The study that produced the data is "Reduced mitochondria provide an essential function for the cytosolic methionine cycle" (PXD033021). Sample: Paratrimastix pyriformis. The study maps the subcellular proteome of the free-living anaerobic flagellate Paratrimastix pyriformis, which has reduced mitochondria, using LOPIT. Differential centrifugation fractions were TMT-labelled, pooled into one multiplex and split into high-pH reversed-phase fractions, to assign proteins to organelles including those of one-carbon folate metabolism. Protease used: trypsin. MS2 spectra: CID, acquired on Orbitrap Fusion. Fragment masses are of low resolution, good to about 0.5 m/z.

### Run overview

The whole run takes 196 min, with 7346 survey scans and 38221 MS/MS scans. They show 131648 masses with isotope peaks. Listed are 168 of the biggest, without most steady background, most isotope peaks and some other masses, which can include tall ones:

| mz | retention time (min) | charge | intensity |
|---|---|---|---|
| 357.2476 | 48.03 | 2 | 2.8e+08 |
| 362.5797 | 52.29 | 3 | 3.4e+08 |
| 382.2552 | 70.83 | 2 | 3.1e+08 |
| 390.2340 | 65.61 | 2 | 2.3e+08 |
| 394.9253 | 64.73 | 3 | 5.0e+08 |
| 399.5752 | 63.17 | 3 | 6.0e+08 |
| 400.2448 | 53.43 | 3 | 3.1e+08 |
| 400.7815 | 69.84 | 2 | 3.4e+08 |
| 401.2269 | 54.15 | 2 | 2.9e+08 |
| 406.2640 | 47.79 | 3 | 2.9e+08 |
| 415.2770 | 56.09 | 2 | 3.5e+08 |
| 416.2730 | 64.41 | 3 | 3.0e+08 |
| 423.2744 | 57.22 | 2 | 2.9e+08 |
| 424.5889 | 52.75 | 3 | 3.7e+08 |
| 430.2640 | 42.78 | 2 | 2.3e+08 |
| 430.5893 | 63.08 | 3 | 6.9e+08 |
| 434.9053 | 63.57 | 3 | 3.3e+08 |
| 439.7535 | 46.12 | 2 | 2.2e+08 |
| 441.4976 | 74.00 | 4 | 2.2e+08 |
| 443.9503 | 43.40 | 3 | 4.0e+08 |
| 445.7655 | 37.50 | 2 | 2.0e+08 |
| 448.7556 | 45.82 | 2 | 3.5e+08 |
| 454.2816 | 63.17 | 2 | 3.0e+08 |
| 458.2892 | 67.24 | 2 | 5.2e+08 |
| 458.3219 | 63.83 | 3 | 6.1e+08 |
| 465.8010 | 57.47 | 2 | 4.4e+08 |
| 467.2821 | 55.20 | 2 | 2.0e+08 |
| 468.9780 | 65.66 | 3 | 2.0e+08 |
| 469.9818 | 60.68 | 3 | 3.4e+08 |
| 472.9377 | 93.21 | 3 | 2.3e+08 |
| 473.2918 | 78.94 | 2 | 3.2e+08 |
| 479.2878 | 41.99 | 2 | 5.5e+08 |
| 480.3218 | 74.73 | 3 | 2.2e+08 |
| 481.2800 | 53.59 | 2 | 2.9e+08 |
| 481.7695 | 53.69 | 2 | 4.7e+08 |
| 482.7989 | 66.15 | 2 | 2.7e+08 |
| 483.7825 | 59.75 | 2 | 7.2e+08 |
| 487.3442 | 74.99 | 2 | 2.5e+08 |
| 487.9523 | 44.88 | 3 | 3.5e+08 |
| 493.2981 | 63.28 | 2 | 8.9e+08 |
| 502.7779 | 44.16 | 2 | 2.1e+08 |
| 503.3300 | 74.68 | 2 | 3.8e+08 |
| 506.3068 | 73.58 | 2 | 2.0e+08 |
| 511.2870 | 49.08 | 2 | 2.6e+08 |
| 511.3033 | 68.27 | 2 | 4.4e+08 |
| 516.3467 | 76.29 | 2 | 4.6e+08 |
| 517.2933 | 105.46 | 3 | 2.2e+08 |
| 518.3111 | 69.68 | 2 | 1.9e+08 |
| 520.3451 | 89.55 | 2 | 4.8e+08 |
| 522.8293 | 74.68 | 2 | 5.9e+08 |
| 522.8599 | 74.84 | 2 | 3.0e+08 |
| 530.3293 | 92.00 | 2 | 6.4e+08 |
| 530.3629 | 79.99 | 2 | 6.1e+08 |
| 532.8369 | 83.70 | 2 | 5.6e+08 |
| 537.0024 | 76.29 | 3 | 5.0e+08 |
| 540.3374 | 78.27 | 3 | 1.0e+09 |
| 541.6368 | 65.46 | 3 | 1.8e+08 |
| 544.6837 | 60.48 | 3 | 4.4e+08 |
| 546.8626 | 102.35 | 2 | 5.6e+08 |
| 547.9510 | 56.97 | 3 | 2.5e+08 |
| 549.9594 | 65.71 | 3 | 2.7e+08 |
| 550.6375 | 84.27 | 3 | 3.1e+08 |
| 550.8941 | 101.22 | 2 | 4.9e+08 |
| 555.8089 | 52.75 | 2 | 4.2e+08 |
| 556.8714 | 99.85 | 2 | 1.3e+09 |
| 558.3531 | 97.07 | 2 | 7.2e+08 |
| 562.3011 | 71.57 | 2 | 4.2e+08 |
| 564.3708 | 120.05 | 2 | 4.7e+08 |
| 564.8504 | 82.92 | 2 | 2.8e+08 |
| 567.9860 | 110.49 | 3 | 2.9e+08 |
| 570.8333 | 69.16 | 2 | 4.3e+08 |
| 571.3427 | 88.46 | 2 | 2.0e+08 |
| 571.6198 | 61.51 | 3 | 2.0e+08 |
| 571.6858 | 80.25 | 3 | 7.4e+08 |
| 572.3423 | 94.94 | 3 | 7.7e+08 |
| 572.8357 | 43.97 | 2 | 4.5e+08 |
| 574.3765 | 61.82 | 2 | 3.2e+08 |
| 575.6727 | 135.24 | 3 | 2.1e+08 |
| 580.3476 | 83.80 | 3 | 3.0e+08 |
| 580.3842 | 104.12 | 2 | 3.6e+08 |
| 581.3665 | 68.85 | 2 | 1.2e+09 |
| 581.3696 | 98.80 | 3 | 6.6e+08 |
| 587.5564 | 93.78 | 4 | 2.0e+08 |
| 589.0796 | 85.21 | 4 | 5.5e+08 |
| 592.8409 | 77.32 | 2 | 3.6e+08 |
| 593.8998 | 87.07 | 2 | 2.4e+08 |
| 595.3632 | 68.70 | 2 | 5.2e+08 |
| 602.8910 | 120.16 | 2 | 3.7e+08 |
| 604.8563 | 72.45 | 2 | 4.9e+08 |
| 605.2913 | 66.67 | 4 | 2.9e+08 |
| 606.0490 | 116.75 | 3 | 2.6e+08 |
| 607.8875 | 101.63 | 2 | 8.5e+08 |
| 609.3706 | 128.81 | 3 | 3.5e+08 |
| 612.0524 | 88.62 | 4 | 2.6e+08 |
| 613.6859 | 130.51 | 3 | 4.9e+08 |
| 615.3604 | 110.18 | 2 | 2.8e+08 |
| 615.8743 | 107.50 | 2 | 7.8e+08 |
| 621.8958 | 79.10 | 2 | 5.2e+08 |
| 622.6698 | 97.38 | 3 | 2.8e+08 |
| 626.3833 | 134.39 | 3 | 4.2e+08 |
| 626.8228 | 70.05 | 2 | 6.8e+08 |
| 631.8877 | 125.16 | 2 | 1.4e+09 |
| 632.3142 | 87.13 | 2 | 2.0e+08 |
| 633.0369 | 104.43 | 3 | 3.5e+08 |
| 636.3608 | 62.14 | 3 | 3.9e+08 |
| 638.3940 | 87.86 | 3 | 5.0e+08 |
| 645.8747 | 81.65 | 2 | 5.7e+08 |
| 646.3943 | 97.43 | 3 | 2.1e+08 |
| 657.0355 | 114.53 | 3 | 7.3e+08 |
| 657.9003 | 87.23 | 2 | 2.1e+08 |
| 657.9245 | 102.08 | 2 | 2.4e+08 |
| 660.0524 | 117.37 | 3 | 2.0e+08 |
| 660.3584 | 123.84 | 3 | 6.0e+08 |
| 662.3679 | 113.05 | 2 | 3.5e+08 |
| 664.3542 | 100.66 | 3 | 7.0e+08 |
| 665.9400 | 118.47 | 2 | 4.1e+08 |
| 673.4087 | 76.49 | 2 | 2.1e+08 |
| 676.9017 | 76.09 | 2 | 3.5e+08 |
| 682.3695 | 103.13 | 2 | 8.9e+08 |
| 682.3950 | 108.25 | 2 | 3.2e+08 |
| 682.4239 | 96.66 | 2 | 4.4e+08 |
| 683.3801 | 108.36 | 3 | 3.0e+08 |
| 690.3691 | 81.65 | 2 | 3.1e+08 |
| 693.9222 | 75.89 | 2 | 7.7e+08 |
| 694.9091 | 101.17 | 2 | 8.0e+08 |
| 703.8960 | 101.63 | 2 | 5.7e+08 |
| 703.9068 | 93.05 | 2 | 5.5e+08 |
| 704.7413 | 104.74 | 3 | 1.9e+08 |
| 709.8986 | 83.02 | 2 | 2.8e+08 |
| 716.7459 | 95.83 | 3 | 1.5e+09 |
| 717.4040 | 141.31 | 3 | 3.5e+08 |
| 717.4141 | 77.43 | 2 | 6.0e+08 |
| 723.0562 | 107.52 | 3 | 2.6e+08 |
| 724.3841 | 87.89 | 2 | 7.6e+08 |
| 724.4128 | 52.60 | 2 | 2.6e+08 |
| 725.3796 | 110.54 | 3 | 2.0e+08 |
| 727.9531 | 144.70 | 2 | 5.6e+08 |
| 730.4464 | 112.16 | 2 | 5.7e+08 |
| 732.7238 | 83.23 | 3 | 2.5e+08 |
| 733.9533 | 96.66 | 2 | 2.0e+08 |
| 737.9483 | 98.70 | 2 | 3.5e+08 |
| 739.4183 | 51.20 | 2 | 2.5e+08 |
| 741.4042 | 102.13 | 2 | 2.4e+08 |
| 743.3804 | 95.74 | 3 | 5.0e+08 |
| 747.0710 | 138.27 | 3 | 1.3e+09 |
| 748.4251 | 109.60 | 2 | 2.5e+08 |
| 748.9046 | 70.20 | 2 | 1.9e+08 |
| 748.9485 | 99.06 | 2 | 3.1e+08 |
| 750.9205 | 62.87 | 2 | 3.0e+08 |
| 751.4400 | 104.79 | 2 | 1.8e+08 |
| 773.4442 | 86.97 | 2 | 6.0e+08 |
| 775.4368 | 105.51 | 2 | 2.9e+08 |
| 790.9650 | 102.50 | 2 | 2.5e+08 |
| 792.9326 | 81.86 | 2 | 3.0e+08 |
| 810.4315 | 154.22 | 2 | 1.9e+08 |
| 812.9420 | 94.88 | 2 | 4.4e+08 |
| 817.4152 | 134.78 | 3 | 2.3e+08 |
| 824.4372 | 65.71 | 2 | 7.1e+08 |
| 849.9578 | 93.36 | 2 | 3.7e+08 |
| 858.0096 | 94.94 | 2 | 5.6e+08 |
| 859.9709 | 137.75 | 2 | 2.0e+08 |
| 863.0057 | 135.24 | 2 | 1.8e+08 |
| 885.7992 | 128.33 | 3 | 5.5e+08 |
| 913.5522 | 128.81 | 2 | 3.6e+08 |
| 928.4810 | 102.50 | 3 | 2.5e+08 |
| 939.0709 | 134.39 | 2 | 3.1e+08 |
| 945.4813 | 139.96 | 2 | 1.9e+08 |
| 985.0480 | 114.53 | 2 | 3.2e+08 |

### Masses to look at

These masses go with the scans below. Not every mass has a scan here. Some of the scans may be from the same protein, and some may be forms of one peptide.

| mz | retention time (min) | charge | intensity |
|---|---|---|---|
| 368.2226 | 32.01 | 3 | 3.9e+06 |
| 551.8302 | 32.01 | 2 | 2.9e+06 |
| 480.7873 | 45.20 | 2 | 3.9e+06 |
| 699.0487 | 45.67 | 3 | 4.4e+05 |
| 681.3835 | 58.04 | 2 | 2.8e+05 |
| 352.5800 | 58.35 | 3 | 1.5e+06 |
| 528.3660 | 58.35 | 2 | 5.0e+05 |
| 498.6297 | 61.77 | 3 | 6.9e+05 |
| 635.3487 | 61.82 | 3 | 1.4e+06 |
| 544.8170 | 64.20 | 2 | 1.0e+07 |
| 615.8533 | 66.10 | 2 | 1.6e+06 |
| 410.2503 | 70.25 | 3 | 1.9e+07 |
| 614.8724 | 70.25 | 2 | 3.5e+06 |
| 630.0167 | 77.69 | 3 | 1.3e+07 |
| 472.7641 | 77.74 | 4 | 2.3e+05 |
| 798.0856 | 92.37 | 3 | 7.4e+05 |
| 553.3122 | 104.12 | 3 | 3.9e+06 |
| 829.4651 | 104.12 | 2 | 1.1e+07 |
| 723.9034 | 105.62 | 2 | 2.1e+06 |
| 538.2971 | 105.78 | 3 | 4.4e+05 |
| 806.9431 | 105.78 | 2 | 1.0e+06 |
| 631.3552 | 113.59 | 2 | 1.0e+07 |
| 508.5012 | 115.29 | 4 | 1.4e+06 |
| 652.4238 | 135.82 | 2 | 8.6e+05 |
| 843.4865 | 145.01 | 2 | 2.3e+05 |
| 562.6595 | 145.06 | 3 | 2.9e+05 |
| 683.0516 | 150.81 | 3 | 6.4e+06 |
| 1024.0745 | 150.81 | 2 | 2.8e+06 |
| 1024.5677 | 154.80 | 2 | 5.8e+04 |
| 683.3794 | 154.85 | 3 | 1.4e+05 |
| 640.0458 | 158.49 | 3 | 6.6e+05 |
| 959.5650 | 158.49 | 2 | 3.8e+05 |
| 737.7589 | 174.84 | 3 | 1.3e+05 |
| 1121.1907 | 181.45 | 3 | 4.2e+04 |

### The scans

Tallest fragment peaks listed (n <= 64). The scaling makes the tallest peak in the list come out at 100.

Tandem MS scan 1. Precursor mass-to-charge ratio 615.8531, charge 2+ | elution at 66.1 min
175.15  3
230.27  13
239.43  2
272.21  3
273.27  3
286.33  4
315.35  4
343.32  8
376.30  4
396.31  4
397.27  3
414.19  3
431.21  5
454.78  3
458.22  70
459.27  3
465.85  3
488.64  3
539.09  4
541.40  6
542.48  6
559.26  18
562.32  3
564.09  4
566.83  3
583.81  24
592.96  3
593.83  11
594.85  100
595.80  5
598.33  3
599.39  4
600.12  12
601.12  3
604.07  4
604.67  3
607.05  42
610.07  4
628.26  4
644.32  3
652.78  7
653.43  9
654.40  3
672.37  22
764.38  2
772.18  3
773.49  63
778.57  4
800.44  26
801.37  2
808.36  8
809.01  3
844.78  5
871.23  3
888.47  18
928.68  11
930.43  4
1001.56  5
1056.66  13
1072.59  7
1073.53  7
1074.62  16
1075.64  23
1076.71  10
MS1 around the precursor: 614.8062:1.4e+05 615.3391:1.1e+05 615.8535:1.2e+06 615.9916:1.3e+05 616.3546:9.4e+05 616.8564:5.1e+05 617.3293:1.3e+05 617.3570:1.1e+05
Annotation: {"175.15": "y1", "431.21": "y3", "773.49": "y6", "888.47": "y7", "343.32": "b1", "458.22": "b2", "800.44": "b5", "928.68": "b6", "1056.66": "b7", "414.19": "y3-NH3", "541.40": "b3-H2O", "315.35": "a1", "559.26": "y4 or b3", "672.37": "y5 or b4", "607.05": "precursor-H2O^2", "459.27": "b2 13C", "801.37": "b5 13C"}
Sequence: [TMT6plex]-LDTLQQQR
Reliability: 99%

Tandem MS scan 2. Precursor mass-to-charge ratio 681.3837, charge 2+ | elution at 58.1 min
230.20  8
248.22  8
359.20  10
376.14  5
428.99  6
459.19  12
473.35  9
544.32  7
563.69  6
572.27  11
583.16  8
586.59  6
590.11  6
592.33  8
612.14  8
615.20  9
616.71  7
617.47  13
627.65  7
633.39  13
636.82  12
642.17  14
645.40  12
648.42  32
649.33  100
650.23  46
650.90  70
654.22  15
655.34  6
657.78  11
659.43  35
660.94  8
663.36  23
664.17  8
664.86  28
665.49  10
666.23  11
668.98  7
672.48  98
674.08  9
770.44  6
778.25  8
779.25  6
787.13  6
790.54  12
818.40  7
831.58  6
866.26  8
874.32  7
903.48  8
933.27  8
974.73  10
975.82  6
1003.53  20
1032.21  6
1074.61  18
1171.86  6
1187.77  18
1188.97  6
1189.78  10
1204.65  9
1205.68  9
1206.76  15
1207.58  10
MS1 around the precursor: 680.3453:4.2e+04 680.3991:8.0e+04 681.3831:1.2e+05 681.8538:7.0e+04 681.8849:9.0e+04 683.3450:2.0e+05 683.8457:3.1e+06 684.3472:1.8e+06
Annotation: {"359.20": "y3", "790.54": "y7", "903.48": "y8", "974.73": "y9", "459.19": "b3", "572.27": "b4", "874.32": "b7", "1003.53": "b8", "1074.61": "b9", "1187.77": "b10", "770.44": "b6-NH3", "544.32": "a4", "645.40": "a5", "672.48": "precursor-H2O^2", "975.82": "y9 13C", "1188.97": "b10 13C"}
Sequence: [TMT6plex]-GTAITNSEAIR
Reliability: 99%

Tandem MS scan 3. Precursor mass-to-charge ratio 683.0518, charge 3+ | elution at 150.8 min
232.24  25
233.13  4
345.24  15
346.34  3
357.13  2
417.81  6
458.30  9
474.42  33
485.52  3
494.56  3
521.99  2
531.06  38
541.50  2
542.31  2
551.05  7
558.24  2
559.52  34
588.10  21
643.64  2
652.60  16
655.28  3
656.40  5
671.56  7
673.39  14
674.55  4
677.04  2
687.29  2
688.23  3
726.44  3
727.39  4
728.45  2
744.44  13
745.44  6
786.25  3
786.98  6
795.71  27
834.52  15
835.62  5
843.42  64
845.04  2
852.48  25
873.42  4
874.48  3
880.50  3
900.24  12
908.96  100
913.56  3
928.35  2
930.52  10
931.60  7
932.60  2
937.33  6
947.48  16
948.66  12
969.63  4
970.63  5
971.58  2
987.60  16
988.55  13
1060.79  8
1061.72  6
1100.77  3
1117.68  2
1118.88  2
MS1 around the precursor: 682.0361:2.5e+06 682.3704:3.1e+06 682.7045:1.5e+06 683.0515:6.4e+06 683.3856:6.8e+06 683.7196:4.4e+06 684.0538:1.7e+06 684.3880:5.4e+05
Annotation: {"232.24": "y2", "345.24": "y3", "458.30": "y4", "673.39": "y6", "744.44": "y7", "873.42": "y8", "930.52": "y9", "987.60": "y10", "834.52": "b5", "947.48": "b6", "474.42": "b6^2", "531.06": "b7^2", "1117.68": "b8", "588.10": "b9^2", "652.60": "b10^2", "795.71": "b13^2", "908.96": "b15^2", "656.40": "y6-NH3", "726.44": "y7-H2O", "727.39": "y7-NH3", "559.52": "b8^2 or y5", "674.55": "y6 13C", "728.45": "y7-NH3 13C", "835.62": "b5 13C", "931.60": "y9 13C", "948.66": "b6 13C"}
Sequence: [TMT6plex]-QSLEFLLGGEANTILGR
Reliability: 99%

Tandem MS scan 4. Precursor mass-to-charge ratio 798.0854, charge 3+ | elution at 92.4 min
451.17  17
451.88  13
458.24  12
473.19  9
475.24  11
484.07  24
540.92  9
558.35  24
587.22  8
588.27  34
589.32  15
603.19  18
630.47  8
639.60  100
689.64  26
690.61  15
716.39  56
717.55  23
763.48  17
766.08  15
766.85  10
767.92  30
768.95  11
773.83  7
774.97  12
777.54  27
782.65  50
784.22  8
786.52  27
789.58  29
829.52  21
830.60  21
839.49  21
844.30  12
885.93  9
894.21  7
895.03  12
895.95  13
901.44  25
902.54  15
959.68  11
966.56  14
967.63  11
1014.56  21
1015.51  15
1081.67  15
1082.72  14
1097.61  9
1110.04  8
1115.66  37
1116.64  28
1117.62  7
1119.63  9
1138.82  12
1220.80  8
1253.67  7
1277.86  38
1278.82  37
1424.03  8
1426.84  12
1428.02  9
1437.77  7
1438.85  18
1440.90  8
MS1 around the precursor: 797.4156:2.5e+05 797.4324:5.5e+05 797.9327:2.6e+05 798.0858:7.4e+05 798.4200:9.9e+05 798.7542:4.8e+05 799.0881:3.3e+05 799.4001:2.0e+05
Annotation: {"475.24": "y4", "829.52": "y7", "966.56": "y8", "1081.67": "y9", "1277.86": "y11", "639.60": "y11^2", "774.97": "y14^2", "473.19": "b2", "588.27": "b3", "844.30": "b5", "901.44": "b6", "1014.56": "b7", "1115.66": "b8", "1426.84": "b11", "782.65": "b12^2", "895.95": "b14^2", "959.68": "b15^2", "1110.04": "b18^2", "458.24": "y4-NH3", "630.47": "y11-H2O^2", "766.08": "y14-H2O^2", "894.21": "y16-H2O^2", "1097.61": "b8-H2O", "716.39": "y6 or b4", "589.32": "b3 13C", "902.54": "b6 13C", "1015.51": "b7 13C", "1116.64": "b8 13C", "1278.82": "y11 13C", "1428.02": "b11 13C"}
Sequence: [TMT6plex]-NEDQQGLTPVDHLLQTQAR
Reliability: 99%

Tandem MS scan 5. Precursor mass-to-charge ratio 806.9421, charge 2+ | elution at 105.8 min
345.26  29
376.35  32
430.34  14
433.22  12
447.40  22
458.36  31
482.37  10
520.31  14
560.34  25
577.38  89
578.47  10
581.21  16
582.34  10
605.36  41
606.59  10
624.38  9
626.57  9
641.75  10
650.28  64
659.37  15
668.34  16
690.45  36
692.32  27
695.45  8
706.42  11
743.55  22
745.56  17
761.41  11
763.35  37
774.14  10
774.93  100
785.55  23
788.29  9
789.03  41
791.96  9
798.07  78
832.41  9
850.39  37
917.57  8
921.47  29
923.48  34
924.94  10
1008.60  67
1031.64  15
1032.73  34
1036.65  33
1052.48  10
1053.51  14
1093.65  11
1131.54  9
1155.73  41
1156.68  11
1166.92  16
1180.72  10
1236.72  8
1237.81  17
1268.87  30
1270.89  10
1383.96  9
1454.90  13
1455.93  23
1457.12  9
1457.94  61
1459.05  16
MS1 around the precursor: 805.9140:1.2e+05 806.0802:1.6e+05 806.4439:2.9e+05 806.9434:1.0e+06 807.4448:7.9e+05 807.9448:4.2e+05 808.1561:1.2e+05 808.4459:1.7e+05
Annotation: {"376.35": "y1", "433.22": "y2", "520.31": "y3", "690.45": "y5", "850.39": "y6", "921.47": "y7", "1008.60": "y8", "1155.73": "y9", "345.26": "b1", "458.36": "b2", "605.36": "b3", "692.32": "b4", "763.35": "b5", "923.48": "b6", "1036.65": "b7", "1093.65": "b8", "1180.72": "b9", "560.34": "y4-NH3", "430.34": "a2", "577.38": "y4 or a3", "798.07": "precursor-H2O^2", "1156.68": "y9 13C"}
Sequence: [TMT6plex]-DLFSAC[Carbamidomethyl]IGSGK[TMT6plex]
Reliability: 99%

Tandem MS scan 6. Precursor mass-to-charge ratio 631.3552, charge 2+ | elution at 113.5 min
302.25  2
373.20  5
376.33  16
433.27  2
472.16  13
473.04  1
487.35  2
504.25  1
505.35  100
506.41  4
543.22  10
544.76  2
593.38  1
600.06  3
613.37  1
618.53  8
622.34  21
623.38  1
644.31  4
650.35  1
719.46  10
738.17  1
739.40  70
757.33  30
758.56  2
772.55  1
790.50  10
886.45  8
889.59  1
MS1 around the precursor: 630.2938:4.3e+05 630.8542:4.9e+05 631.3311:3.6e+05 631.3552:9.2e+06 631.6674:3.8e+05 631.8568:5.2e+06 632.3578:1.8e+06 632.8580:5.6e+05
Annotation: {"376.33": "y1", "505.35": "y2", "618.53": "y3", "719.46": "y4", "790.50": "y5", "373.20": "b3", "472.16": "b4", "543.22": "b5", "644.31": "b6", "757.33": "b7", "886.45": "b8", "487.35": "y2-H2O", "739.40": "b7-H2O", "622.34": "precursor-H2O^2", "473.04": "b4 13C", "506.41": "y2 13C"}
Sequence: [Acetyl]-MQAVATIEK[TMT6plex]
Reliability: 99%

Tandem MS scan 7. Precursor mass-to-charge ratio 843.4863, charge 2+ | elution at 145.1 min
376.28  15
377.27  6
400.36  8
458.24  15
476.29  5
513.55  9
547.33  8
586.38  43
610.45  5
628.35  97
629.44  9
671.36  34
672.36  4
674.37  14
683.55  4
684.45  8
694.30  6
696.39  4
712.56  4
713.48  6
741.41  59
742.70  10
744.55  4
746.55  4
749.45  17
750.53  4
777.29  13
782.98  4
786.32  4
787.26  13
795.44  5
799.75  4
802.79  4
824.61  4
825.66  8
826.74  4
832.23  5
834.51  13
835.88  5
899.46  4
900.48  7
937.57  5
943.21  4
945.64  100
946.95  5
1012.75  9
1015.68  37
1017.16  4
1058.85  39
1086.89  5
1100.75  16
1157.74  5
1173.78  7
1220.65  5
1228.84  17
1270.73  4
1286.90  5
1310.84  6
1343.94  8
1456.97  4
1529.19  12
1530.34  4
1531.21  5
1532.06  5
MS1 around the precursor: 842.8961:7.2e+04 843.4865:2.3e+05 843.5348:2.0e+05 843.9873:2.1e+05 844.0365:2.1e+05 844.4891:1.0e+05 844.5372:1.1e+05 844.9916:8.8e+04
Annotation: {"671.36": "y6", "899.46": "y8", "1012.75": "y9", "1228.84": "y11", "1343.94": "y12", "458.24": "b2", "674.37": "b4", "787.26": "b5", "900.48": "b6", "1015.68": "b7", "1157.74": "b9", "1270.73": "b10", "834.51": "precursor-H2O^2", "672.36": "y6 13C"}
Sequence: [TMT6plex]-IDSELIDAAIQLR
Reliability: 99%

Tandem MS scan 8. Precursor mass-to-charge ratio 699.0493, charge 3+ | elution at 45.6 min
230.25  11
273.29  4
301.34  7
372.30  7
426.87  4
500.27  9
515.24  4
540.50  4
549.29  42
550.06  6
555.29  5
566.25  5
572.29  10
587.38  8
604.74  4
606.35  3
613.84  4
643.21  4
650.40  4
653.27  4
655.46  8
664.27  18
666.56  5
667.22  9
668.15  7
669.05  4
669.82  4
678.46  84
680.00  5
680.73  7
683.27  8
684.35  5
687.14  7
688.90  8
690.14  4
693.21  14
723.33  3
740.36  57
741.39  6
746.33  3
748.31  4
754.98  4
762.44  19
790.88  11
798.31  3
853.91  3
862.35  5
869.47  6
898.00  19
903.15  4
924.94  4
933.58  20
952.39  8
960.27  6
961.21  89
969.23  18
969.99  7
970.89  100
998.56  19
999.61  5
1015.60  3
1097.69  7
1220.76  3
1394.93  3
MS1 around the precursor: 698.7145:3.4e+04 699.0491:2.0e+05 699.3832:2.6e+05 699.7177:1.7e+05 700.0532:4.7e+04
Annotation: {"515.24": "y4", "572.29": "y5", "643.21": "y6", "740.36": "y7", "1097.69": "y8", "549.29": "y8^2", "613.84": "y9^2", "1394.93": "y11", "754.98": "y12^2", "898.00": "y15^2", "301.34": "b1", "372.30": "b2", "587.38": "b4", "869.47": "b7", "998.56": "b8", "678.46": "b9^2", "762.44": "b11^2", "790.88": "b12^2", "961.21": "b15^2", "555.29": "y5-NH3", "723.33": "y7-NH3", "273.29": "a1", "952.39": "b15-H2O^2 or b15-NH3^2", "693.21": "precursor-H2O^3", "741.39": "y7 13C", "999.61": "b8 13C"}
Sequence: [TMT6plex]-AAQSNPAEK[TMT6plex]PAGPQDR
Reliability: 99%

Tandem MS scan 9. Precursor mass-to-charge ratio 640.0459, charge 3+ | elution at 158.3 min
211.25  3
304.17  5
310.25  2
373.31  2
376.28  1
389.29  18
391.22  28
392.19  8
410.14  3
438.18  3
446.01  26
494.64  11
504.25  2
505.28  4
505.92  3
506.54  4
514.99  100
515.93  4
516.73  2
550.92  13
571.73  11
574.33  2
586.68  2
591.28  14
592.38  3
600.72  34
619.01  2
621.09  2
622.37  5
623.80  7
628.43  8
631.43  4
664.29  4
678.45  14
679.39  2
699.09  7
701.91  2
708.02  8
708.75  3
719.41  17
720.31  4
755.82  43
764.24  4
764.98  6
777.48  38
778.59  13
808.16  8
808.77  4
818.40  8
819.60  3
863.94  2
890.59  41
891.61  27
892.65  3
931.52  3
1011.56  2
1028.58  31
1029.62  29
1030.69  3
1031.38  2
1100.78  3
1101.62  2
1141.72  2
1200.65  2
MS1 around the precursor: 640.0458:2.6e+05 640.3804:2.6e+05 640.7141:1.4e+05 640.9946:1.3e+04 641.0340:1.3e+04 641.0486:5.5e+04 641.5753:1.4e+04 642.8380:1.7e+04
Annotation: {"304.17": "y2", "391.22": "y3", "504.25": "y4", "591.28": "y5", "719.41": "y6", "818.40": "y7", "931.52": "y8", "1028.58": "y9", "514.99": "y9^2", "1141.72": "y10", "571.73": "y10^2", "678.45": "b4", "777.48": "b5", "389.29": "b5^2", "890.59": "b6", "446.01": "b6^2", "494.64": "b7^2", "1100.78": "b8", "550.92": "b8^2", "600.72": "b9^2", "708.02": "b11^2", "808.16": "b13^2", "1011.56": "y9-NH3", "505.92": "y9-H2O^2", "699.09": "b11-H2O^2", "755.82": "b12-H2O^2", "392.19": "y3 13C", "592.38": "y5 13C", "679.39": "b4 13C", "720.31": "y6 13C", "778.59": "b5 13C", "819.60": "y7 13C", "891.61": "b6 13C"}
Sequence: [TMT6plex]-TLAYVLPIVQSLSER
Reliability: 99%

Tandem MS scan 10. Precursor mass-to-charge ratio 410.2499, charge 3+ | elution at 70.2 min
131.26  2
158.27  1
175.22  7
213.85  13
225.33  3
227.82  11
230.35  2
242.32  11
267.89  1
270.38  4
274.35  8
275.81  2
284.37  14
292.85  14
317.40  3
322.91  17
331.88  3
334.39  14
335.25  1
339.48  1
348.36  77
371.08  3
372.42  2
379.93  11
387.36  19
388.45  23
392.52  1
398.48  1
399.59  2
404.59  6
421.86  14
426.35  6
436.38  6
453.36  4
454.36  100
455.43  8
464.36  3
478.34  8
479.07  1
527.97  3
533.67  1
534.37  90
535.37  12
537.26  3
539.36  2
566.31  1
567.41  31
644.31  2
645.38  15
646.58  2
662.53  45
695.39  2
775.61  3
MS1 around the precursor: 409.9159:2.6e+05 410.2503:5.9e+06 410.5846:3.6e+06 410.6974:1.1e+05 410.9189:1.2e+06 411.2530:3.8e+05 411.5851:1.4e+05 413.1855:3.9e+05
Annotation: {"175.22": "y1", "274.35": "y2", "387.36": "y3", "534.37": "y4", "662.53": "y5", "331.88": "y5^2", "775.61": "y6", "388.45": "y6^2", "317.40": "b1", "454.36": "b2", "227.82": "b2^2", "567.41": "b3", "284.37": "b3^2", "695.39": "b4", "348.36": "b4^2", "421.86": "b5^2", "478.34": "b6^2", "527.97": "b7^2", "436.38": "b2-H2O", "426.35": "a2", "455.43": "b2 13C", "535.37": "y4 13C"}
Sequence: [TMT6plex]-SHLQFLVR
Reliability: 99%

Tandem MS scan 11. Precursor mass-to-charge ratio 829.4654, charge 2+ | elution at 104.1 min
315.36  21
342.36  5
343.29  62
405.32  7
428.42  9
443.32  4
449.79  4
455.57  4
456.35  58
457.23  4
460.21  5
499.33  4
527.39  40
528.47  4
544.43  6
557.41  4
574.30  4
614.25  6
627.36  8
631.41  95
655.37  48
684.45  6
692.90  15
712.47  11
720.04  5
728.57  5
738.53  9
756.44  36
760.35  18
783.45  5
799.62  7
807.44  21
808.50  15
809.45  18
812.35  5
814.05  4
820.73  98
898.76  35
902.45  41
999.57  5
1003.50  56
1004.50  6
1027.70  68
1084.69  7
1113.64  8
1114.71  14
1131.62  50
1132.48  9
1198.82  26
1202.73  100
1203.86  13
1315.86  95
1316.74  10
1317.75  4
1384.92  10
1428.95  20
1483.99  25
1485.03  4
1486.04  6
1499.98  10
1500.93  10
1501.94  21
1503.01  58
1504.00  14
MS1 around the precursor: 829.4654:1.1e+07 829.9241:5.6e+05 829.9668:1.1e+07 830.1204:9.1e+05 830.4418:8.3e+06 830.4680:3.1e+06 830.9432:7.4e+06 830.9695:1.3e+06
Annotation: {"460.21": "y3", "574.30": "y4", "631.41": "y5", "760.35": "y6", "902.45": "y8", "1003.50": "y9", "1131.62": "y10", "1202.73": "y11", "1315.86": "y12", "343.29": "b1", "456.35": "b2", "527.39": "b3", "655.37": "b4", "756.44": "b5", "898.76": "b7", "1027.70": "b8", "1084.69": "b9", "1198.82": "b10", "1384.92": "b11", "1483.99": "b12", "443.32": "y3-NH3", "614.25": "y5-NH3", "1113.64": "y10-H2O", "1114.71": "y10-NH3", "738.53": "b5-H2O", "809.45": "b6-H2O", "315.36": "a1", "428.42": "a2", "499.33": "a3", "627.36": "a4", "728.57": "a5", "799.62": "a6", "999.57": "a8", "820.73": "precursor-H2O^2", "457.23": "b2 13C", "528.47": "b3 13C", "1004.50": "y9 13C", "1132.48": "y10 13C", "1203.86": "y11 13C", "1316.74": "y12 13C", "1485.03": "b12 13C"}
Sequence: [TMT6plex]-LLAQTAAEGNWVR
Reliability: 99%

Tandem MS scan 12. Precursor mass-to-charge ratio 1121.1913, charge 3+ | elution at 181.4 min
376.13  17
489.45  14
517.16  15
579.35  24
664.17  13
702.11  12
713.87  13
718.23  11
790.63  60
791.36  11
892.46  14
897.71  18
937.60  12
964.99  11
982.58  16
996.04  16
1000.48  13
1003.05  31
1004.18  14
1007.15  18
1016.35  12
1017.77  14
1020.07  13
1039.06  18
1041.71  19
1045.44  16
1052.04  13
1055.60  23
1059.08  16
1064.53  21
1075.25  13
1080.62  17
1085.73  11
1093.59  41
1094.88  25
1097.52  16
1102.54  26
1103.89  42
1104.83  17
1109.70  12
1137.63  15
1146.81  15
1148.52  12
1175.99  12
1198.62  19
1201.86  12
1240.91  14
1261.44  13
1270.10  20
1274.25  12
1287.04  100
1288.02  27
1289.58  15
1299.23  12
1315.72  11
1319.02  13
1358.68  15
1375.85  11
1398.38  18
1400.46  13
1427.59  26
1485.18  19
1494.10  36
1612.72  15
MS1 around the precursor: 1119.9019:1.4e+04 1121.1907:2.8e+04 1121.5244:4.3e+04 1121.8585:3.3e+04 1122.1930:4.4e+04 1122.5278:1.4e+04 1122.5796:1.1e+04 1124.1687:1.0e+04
Annotation: {"489.45": "y2", "790.63": "y5", "1017.77": "y7", "1146.81": "y8", "1198.62": "b8", "1612.72": "b12", "1052.04": "b16^2", "1287.04": "b20^2", "1494.10": "b24^2"}
Sequence: [TMT6plex]-FEDEDDM[Oxidation]ADIGEDLFDLENLGDELK[TMT6plex]
Reliability: 90%

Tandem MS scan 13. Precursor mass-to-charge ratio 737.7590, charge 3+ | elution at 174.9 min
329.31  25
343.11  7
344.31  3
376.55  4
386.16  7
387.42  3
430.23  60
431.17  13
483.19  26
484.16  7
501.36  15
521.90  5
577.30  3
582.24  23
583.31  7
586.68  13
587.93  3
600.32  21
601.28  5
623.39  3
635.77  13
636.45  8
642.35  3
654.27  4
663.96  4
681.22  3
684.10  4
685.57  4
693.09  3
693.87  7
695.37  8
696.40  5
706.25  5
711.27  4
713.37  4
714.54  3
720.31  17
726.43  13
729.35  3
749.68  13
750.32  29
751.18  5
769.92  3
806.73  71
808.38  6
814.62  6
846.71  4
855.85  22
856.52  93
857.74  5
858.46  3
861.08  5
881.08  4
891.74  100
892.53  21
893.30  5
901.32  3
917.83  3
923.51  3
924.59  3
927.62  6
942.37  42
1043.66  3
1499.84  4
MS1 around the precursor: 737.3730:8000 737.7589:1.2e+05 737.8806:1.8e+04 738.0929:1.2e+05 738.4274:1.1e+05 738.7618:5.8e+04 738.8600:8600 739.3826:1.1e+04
Annotation: {"329.31": "y3", "430.23": "y4", "501.36": "y5", "600.32": "y6", "713.37": "y7", "343.11": "b1", "814.62": "b6", "927.62": "b7", "586.68": "b9^2", "635.77": "b10^2", "750.32": "b12^2", "806.73": "b13^2", "855.85": "b14^2", "891.74": "b15^2", "942.37": "b16^2", "483.19": "y5-H2O", "582.24": "y6-H2O", "695.37": "y7-H2O", "923.51": "y9-H2O", "431.17": "y4 13C", "484.16": "y5-H2O 13C", "601.28": "y6 13C"}
Sequence: [TMT6plex]-ILGGPFLDEVDILVATPGR
Reliability: 90%

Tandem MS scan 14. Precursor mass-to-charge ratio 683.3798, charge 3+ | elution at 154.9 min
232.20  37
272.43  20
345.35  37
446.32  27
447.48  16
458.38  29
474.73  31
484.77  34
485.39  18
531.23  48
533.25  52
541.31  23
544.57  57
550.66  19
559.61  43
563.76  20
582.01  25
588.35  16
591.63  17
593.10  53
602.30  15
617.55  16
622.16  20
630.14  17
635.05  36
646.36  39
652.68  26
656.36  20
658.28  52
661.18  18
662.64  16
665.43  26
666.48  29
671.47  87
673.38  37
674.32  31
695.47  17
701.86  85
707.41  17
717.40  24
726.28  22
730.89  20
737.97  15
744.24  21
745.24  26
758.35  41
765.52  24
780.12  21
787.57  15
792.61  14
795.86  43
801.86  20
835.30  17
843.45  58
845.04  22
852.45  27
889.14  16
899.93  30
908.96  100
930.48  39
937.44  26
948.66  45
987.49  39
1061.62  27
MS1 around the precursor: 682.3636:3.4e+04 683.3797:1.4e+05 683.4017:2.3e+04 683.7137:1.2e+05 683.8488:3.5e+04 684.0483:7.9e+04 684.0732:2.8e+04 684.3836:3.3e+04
Relative to scan 3, the neutral mass is about 0.98 Da heavier. The peaks in common include scan 3's b13^2, b15^2, y2, y3, y4, y6, y9 and y10.
Annotation: {"232.20": "y2", "345.35": "y3", "458.38": "y4", "673.38": "y6", "930.48": "y9", "987.49": "y10", "446.32": "b2", "948.66": "b6", "1061.62": "b7", "588.35": "b9^2", "795.86": "b13^2", "852.45": "b14^2", "908.96": "b15^2", "937.44": "b16^2", "656.36": "y6-NH3", "541.31": "b3-H2O or y5-H2O"}
Sequence: [TMT6plex]-Q[Deamidated]SLEFLLGGEANTILGR
Reliability: 98%

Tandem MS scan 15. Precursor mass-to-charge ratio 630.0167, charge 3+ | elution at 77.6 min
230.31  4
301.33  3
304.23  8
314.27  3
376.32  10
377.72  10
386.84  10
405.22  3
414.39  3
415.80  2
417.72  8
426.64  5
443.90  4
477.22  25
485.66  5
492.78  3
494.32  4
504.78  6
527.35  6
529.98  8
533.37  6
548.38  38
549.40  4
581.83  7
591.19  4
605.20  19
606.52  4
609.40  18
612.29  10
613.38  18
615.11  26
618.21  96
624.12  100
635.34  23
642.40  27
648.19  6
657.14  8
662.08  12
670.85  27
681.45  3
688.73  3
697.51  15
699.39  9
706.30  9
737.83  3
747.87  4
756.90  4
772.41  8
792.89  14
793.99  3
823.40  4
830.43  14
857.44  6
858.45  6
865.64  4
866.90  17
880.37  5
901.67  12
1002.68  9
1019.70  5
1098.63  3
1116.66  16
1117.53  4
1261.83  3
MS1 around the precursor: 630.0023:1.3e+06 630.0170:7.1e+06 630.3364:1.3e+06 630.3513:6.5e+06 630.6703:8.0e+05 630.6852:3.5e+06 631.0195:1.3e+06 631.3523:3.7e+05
Annotation: {"376.32": "y1", "477.22": "y2", "548.38": "y3", "635.34": "y4", "772.41": "y5", "386.84": "y5^2", "443.90": "y6^2", "494.32": "y7^2", "529.98": "y8^2", "737.83": "y12^2", "301.33": "b1", "414.39": "b2", "527.35": "b3", "642.40": "b4", "699.39": "b5", "830.43": "b6", "901.67": "b7", "1002.68": "b8", "1116.66": "b9", "670.85": "b11^2", "706.30": "b12^2", "756.90": "b13^2", "615.11": "y10-H2O^2", "1098.63": "b9-H2O", "662.08": "b11-H2O^2", "697.51": "b12-H2O^2", "618.21": "b10-H2O^2 or y4-NH3", "549.40": "y3 13C", "1117.53": "b9 13C"}
Sequence: [TMT6plex]-ALLDGMATNHSATK[TMT6plex]
Reliability: 99%

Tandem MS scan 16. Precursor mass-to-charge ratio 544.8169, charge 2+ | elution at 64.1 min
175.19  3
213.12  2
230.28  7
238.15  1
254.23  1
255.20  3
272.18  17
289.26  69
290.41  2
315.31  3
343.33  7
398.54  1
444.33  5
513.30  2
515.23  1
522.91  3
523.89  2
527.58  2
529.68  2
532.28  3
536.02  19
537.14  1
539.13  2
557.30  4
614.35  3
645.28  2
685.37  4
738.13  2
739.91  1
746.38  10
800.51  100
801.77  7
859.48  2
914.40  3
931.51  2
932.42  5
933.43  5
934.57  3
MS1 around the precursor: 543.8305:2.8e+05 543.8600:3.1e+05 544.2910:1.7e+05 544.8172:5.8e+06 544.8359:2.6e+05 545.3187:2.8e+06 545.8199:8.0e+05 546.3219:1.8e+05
Annotation: {"175.19": "y1", "289.26": "y2", "532.28": "y5", "645.28": "y6", "746.38": "y7", "343.33": "b1", "444.33": "b2", "557.30": "b3", "614.35": "b4", "685.37": "b5", "800.51": "b6", "914.40": "b7", "272.18": "y2-NH3", "315.31": "a1", "536.02": "precursor-H2O^2"}
Sequence: [TMT6plex]-ITIGADNR
Reliability: 99%

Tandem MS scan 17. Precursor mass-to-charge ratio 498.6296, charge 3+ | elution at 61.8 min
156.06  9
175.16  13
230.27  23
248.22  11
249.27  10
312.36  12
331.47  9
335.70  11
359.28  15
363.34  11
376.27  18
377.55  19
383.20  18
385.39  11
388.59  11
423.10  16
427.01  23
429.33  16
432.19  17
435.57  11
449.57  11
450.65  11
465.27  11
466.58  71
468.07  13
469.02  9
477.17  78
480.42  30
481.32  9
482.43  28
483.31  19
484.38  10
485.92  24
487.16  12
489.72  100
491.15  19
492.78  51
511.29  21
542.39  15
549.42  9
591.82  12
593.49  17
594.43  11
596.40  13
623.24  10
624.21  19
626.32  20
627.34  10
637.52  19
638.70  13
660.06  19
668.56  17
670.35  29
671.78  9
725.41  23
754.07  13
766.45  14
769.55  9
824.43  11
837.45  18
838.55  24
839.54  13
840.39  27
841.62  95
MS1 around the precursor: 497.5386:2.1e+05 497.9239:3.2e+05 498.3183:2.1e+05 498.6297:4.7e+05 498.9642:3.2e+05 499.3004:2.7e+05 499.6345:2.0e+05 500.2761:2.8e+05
Annotation: {"175.16": "y1", "383.20": "y3", "511.29": "y4", "725.41": "y6", "363.34": "y6^2", "824.43": "y7", "477.17": "y8^2", "429.33": "b2", "542.39": "b3", "670.35": "b4", "769.55": "b5", "385.39": "b5^2", "591.82": "b9^2"}
Sequence: [TMT6plex]-QALQVTIQAHR
Reliability: 99%

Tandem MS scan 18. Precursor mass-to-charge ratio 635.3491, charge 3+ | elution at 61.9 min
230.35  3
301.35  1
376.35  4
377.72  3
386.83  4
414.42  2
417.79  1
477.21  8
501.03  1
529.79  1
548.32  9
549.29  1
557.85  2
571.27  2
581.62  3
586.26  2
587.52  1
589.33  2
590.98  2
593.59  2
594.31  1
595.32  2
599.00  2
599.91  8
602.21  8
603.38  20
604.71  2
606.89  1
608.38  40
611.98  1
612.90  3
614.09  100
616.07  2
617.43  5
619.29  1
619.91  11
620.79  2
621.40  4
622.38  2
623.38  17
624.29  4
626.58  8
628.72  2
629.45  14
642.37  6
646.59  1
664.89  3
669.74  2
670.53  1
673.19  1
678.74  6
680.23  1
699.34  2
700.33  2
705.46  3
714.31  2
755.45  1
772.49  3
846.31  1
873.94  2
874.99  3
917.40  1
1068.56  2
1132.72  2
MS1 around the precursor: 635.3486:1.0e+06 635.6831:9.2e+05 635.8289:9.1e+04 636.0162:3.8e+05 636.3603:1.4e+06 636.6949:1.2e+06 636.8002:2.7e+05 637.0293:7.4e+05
Relative to scan 15, this peptide measures about 16.00 Da heavier. The peaks in common include scan 15's b2, b4, y1, y2, y3, y5 and y5^2. Shifted by that mass, divided by the ion's charge: scan 15's b9 to 1132.72, b11^2 to 678.74, b12^2 to 714.31.
Annotation: {"376.35": "y1", "477.21": "y2", "548.32": "y3", "772.49": "y5", "386.83": "y5^2", "603.38": "y9^2", "414.42": "b2", "642.37": "b4", "1132.72": "b9", "678.74": "b11^2", "714.31": "b12^2", "617.43": "y4-H2O", "626.58": "b10-H2O^2", "705.46": "b12-H2O^2", "629.45": "precursor-H2O^3", "549.29": "y3 13C"}
Sequence: [TMT6plex]-ALLDGM[Oxidation]ATNHSATK[TMT6plex]
Reliability: 99%

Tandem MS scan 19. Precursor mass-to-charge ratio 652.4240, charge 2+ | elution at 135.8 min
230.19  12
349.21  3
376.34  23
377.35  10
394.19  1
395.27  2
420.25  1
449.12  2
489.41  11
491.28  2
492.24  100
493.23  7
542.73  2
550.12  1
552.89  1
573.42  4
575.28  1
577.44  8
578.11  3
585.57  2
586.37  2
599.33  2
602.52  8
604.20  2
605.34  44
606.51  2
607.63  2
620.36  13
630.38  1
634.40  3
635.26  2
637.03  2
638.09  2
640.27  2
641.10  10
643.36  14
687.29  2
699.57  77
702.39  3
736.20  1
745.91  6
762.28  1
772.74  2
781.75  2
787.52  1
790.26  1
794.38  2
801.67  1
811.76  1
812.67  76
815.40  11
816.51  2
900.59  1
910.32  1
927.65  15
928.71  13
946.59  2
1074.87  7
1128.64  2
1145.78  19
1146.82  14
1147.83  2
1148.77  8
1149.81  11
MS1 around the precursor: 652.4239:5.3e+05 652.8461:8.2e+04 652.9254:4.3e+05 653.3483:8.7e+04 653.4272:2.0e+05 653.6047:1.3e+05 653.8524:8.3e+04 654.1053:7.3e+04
Annotation: {"376.34": "y1", "489.41": "y2", "602.52": "y3", "699.57": "y4", "812.67": "y5", "927.65": "y6", "377.35": "b1", "492.24": "b2", "605.34": "b3", "702.39": "b4", "349.21": "a1", "577.44": "a3", "643.36": "precursor-H2O^2", "493.23": "b2 13C", "606.51": "b3 13C"}
Sequence: [TMT6plex]-FDLPLLK[TMT6plex]
Reliability: 99%

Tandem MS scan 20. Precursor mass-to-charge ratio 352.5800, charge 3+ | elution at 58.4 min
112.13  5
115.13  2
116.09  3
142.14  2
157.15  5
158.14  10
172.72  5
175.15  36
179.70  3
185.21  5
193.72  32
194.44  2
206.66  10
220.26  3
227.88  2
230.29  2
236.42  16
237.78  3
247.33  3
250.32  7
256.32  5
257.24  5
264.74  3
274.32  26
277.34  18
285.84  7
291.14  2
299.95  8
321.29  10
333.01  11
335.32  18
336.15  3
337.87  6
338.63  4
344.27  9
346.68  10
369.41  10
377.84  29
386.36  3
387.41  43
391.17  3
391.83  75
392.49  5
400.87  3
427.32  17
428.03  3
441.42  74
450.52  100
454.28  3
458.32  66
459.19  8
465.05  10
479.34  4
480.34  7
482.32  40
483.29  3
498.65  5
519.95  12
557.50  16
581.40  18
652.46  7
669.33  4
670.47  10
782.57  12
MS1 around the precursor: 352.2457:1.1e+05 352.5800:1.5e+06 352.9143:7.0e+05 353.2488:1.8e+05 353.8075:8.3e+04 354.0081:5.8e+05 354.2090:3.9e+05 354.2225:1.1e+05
Annotation: {"175.15": "y1", "274.32": "y2", "387.41": "y3", "458.32": "y4", "557.50": "y5", "670.47": "y6", "386.36": "b1", "193.72": "b1^2", "299.95": "b3^2", "335.32": "b4^2", "782.57": "b5", "391.83": "b5^2", "441.42": "b6^2", "157.15": "y1-H2O", "158.14": "y1-NH3", "482.32": "b2-NH3", "581.40": "b3-NH3", "346.68": "precursor-H2O^3", "459.19": "y4 13C", "483.29": "b2-NH3 13C"}
Sequence: [TMT6plex]-RLVAIVR
Reliability: 99%

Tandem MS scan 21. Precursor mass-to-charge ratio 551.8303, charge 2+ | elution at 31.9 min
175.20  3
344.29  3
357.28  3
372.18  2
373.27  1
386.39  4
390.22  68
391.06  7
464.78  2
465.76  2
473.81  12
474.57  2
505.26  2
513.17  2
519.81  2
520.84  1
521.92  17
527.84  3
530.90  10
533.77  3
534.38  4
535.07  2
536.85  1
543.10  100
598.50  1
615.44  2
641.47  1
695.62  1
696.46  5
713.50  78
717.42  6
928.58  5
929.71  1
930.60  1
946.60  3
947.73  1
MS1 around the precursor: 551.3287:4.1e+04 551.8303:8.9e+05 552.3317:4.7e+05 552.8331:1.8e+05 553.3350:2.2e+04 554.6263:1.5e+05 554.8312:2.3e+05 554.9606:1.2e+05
Annotation: {"175.20": "y1", "390.22": "y3", "717.42": "y6", "386.39": "b1", "598.50": "b3", "713.50": "b4", "357.28": "b4^2", "928.58": "b6", "464.78": "b6^2", "696.46": "b4-NH3", "543.10": "precursor-H2O^2", "391.06": "y3 13C", "929.71": "b6 13C"}
Sequence: [TMT6plex]-RLVDSQR
Reliability: 95%

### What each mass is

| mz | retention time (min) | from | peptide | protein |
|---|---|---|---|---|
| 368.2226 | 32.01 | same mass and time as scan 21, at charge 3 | [TMT6plex]-RLVDSQR | Ankyrin repeat protein (A0ABQ8U654) |
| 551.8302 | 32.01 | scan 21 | [TMT6plex]-RLVDSQR | Ankyrin repeat protein (A0ABQ8U654) |
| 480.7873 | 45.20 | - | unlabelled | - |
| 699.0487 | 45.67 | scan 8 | [TMT6plex]-AAQSNPAEK[TMT6plex]PAGPQDR | Apoptosis antagonizing transcription factor (A0ABQ8U7U8) |
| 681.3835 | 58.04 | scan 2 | [TMT6plex]-GTAITNSEAIR | Ubiquitin carboxyl-terminal hydrolase (A0ABQ8UQ16) |
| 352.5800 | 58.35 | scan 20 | [TMT6plex]-RLVAIVR | Ankyrin repeat protein (A0ABQ8U654) |
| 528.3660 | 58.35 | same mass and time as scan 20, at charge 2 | [TMT6plex]-RLVAIVR | Ankyrin repeat protein (A0ABQ8U654) |
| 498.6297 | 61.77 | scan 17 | [TMT6plex]-QALQVTIQAHR | Ankyrin repeat protein (A0ABQ8U654) |
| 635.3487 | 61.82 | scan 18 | [TMT6plex]-ALLDGM[Oxidation]ATNHSATK[TMT6plex] | Ankyrin repeat protein (A0ABQ8U654) |
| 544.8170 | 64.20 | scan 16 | [TMT6plex]-ITIGADNR | Uncharacterized protein (A0ABQ8US47) |
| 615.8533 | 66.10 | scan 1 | [TMT6plex]-LDTLQQQR | Ubiquitin carboxyl-terminal hydrolase (A0ABQ8UQ16) |
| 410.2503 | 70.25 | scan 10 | [TMT6plex]-SHLQFLVR | Ankyrin repeat protein (A0ABQ8U654) |
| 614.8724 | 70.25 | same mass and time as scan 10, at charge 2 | [TMT6plex]-SHLQFLVR | Ankyrin repeat protein (A0ABQ8U654) |
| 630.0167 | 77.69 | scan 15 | [TMT6plex]-ALLDGMATNHSATK[TMT6plex] | Ankyrin repeat protein (A0ABQ8U654) |
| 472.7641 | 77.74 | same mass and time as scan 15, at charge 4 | [TMT6plex]-ALLDGMATNHSATK[TMT6plex] | Ankyrin repeat protein (A0ABQ8U654) |
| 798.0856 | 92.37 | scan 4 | [TMT6plex]-NEDQQGLTPVDHLLQTQAR | Ankyrin repeat protein (A0ABQ8U654) |
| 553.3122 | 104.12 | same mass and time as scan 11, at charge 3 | [TMT6plex]-LLAQTAAEGNWVR | Ankyrin repeat protein (A0ABQ8U654) |
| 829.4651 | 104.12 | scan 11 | [TMT6plex]-LLAQTAAEGNWVR | Ankyrin repeat protein (A0ABQ8U654) |
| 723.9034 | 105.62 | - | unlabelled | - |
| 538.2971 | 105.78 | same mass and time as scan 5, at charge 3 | [TMT6plex]-DLFSAC[Carbamidomethyl]IGSGK[TMT6plex] | Ankyrin repeat protein (A0ABQ8U654) |
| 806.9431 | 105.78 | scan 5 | [TMT6plex]-DLFSAC[Carbamidomethyl]IGSGK[TMT6plex] | Ankyrin repeat protein (A0ABQ8U654) |
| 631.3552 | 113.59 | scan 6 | [Acetyl]-MQAVATIEK[TMT6plex] | Uncharacterized protein (A0ABQ8US47) |
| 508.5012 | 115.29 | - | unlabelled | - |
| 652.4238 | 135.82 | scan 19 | [TMT6plex]-FDLPLLK[TMT6plex] | Uncharacterized protein (A0ABQ8UNW5) |
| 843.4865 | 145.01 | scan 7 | [TMT6plex]-IDSELIDAAIQLR | Ubiquitin carboxyl-terminal hydrolase (A0ABQ8UQ16) |
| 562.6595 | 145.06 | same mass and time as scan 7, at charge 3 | [TMT6plex]-IDSELIDAAIQLR | Ubiquitin carboxyl-terminal hydrolase (A0ABQ8UQ16) |
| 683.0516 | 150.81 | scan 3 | [TMT6plex]-QSLEFLLGGEANTILGR | Ankyrin repeat protein (A0ABQ8U654) |
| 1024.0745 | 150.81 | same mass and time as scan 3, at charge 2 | [TMT6plex]-QSLEFLLGGEANTILGR | Ankyrin repeat protein (A0ABQ8U654) |
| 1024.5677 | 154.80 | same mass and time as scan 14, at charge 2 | [TMT6plex]-Q[Deamidated]SLEFLLGGEANTILGR | Ankyrin repeat protein (A0ABQ8U654) |
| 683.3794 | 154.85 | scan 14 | [TMT6plex]-Q[Deamidated]SLEFLLGGEANTILGR | Ankyrin repeat protein (A0ABQ8U654) |
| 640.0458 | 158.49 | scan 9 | [TMT6plex]-TLAYVLPIVQSLSER | ATP-dependent RNA helicase DDX51 (A0ABQ8UEL2) |
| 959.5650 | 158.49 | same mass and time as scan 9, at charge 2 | [TMT6plex]-TLAYVLPIVQSLSER | ATP-dependent RNA helicase DDX51 (A0ABQ8UEL2) |
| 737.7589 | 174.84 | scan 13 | [TMT6plex]-ILGGPFLDEVDILVATPGR | ATP-dependent RNA helicase DDX51 (A0ABQ8UEL2) |
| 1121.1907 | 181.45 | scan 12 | [TMT6plex]-FEDEDDM[Oxidation]ADIGEDLFDLENLGDELK[TMT6plex] | Apoptosis antagonizing transcription factor (A0ABQ8U7U8) |

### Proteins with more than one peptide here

- Scans 1, 2 and 7: 3 peptides of Ubiquitin carboxyl-terminal hydrolase (PAPYR_2297, A0ABQ8UQ16). These scans cover residues 119-129, 227-234 and 289-301 of its 389 residues.
- Scans 3, 4, 5, 10, 11, 14, 15, 17, 18, 20 and 21: 9 peptides of Ankyrin repeat protein (PAPYR_10338, A0ABQ8U654). These scans cover residues 1450-1460, 1548-1558, 1636-1652, 1675-1693, 1731-1737, 1848-1861, 2090-2097 and 2154-2173 of its 2194 residues.
- Scans 6 and 16: 2 peptides of Uncharacterized protein (PAPYR_3173, A0ABQ8US47). These scans cover residues 1-9 and 57-64 of its 114 residues.
- Scans 8 and 12: 2 peptides of Apoptosis antagonizing transcription factor (PAPYR_9631, A0ABQ8U7U8). These scans cover residues 14-38 and 315-330 of its 820 residues.
- Scans 9 and 13: 2 peptides of ATP-dependent RNA helicase DDX51 (PAPYR_6719, A0ABQ8UEL2). These scans cover residues 73-87 and 138-156 of its 633 residues.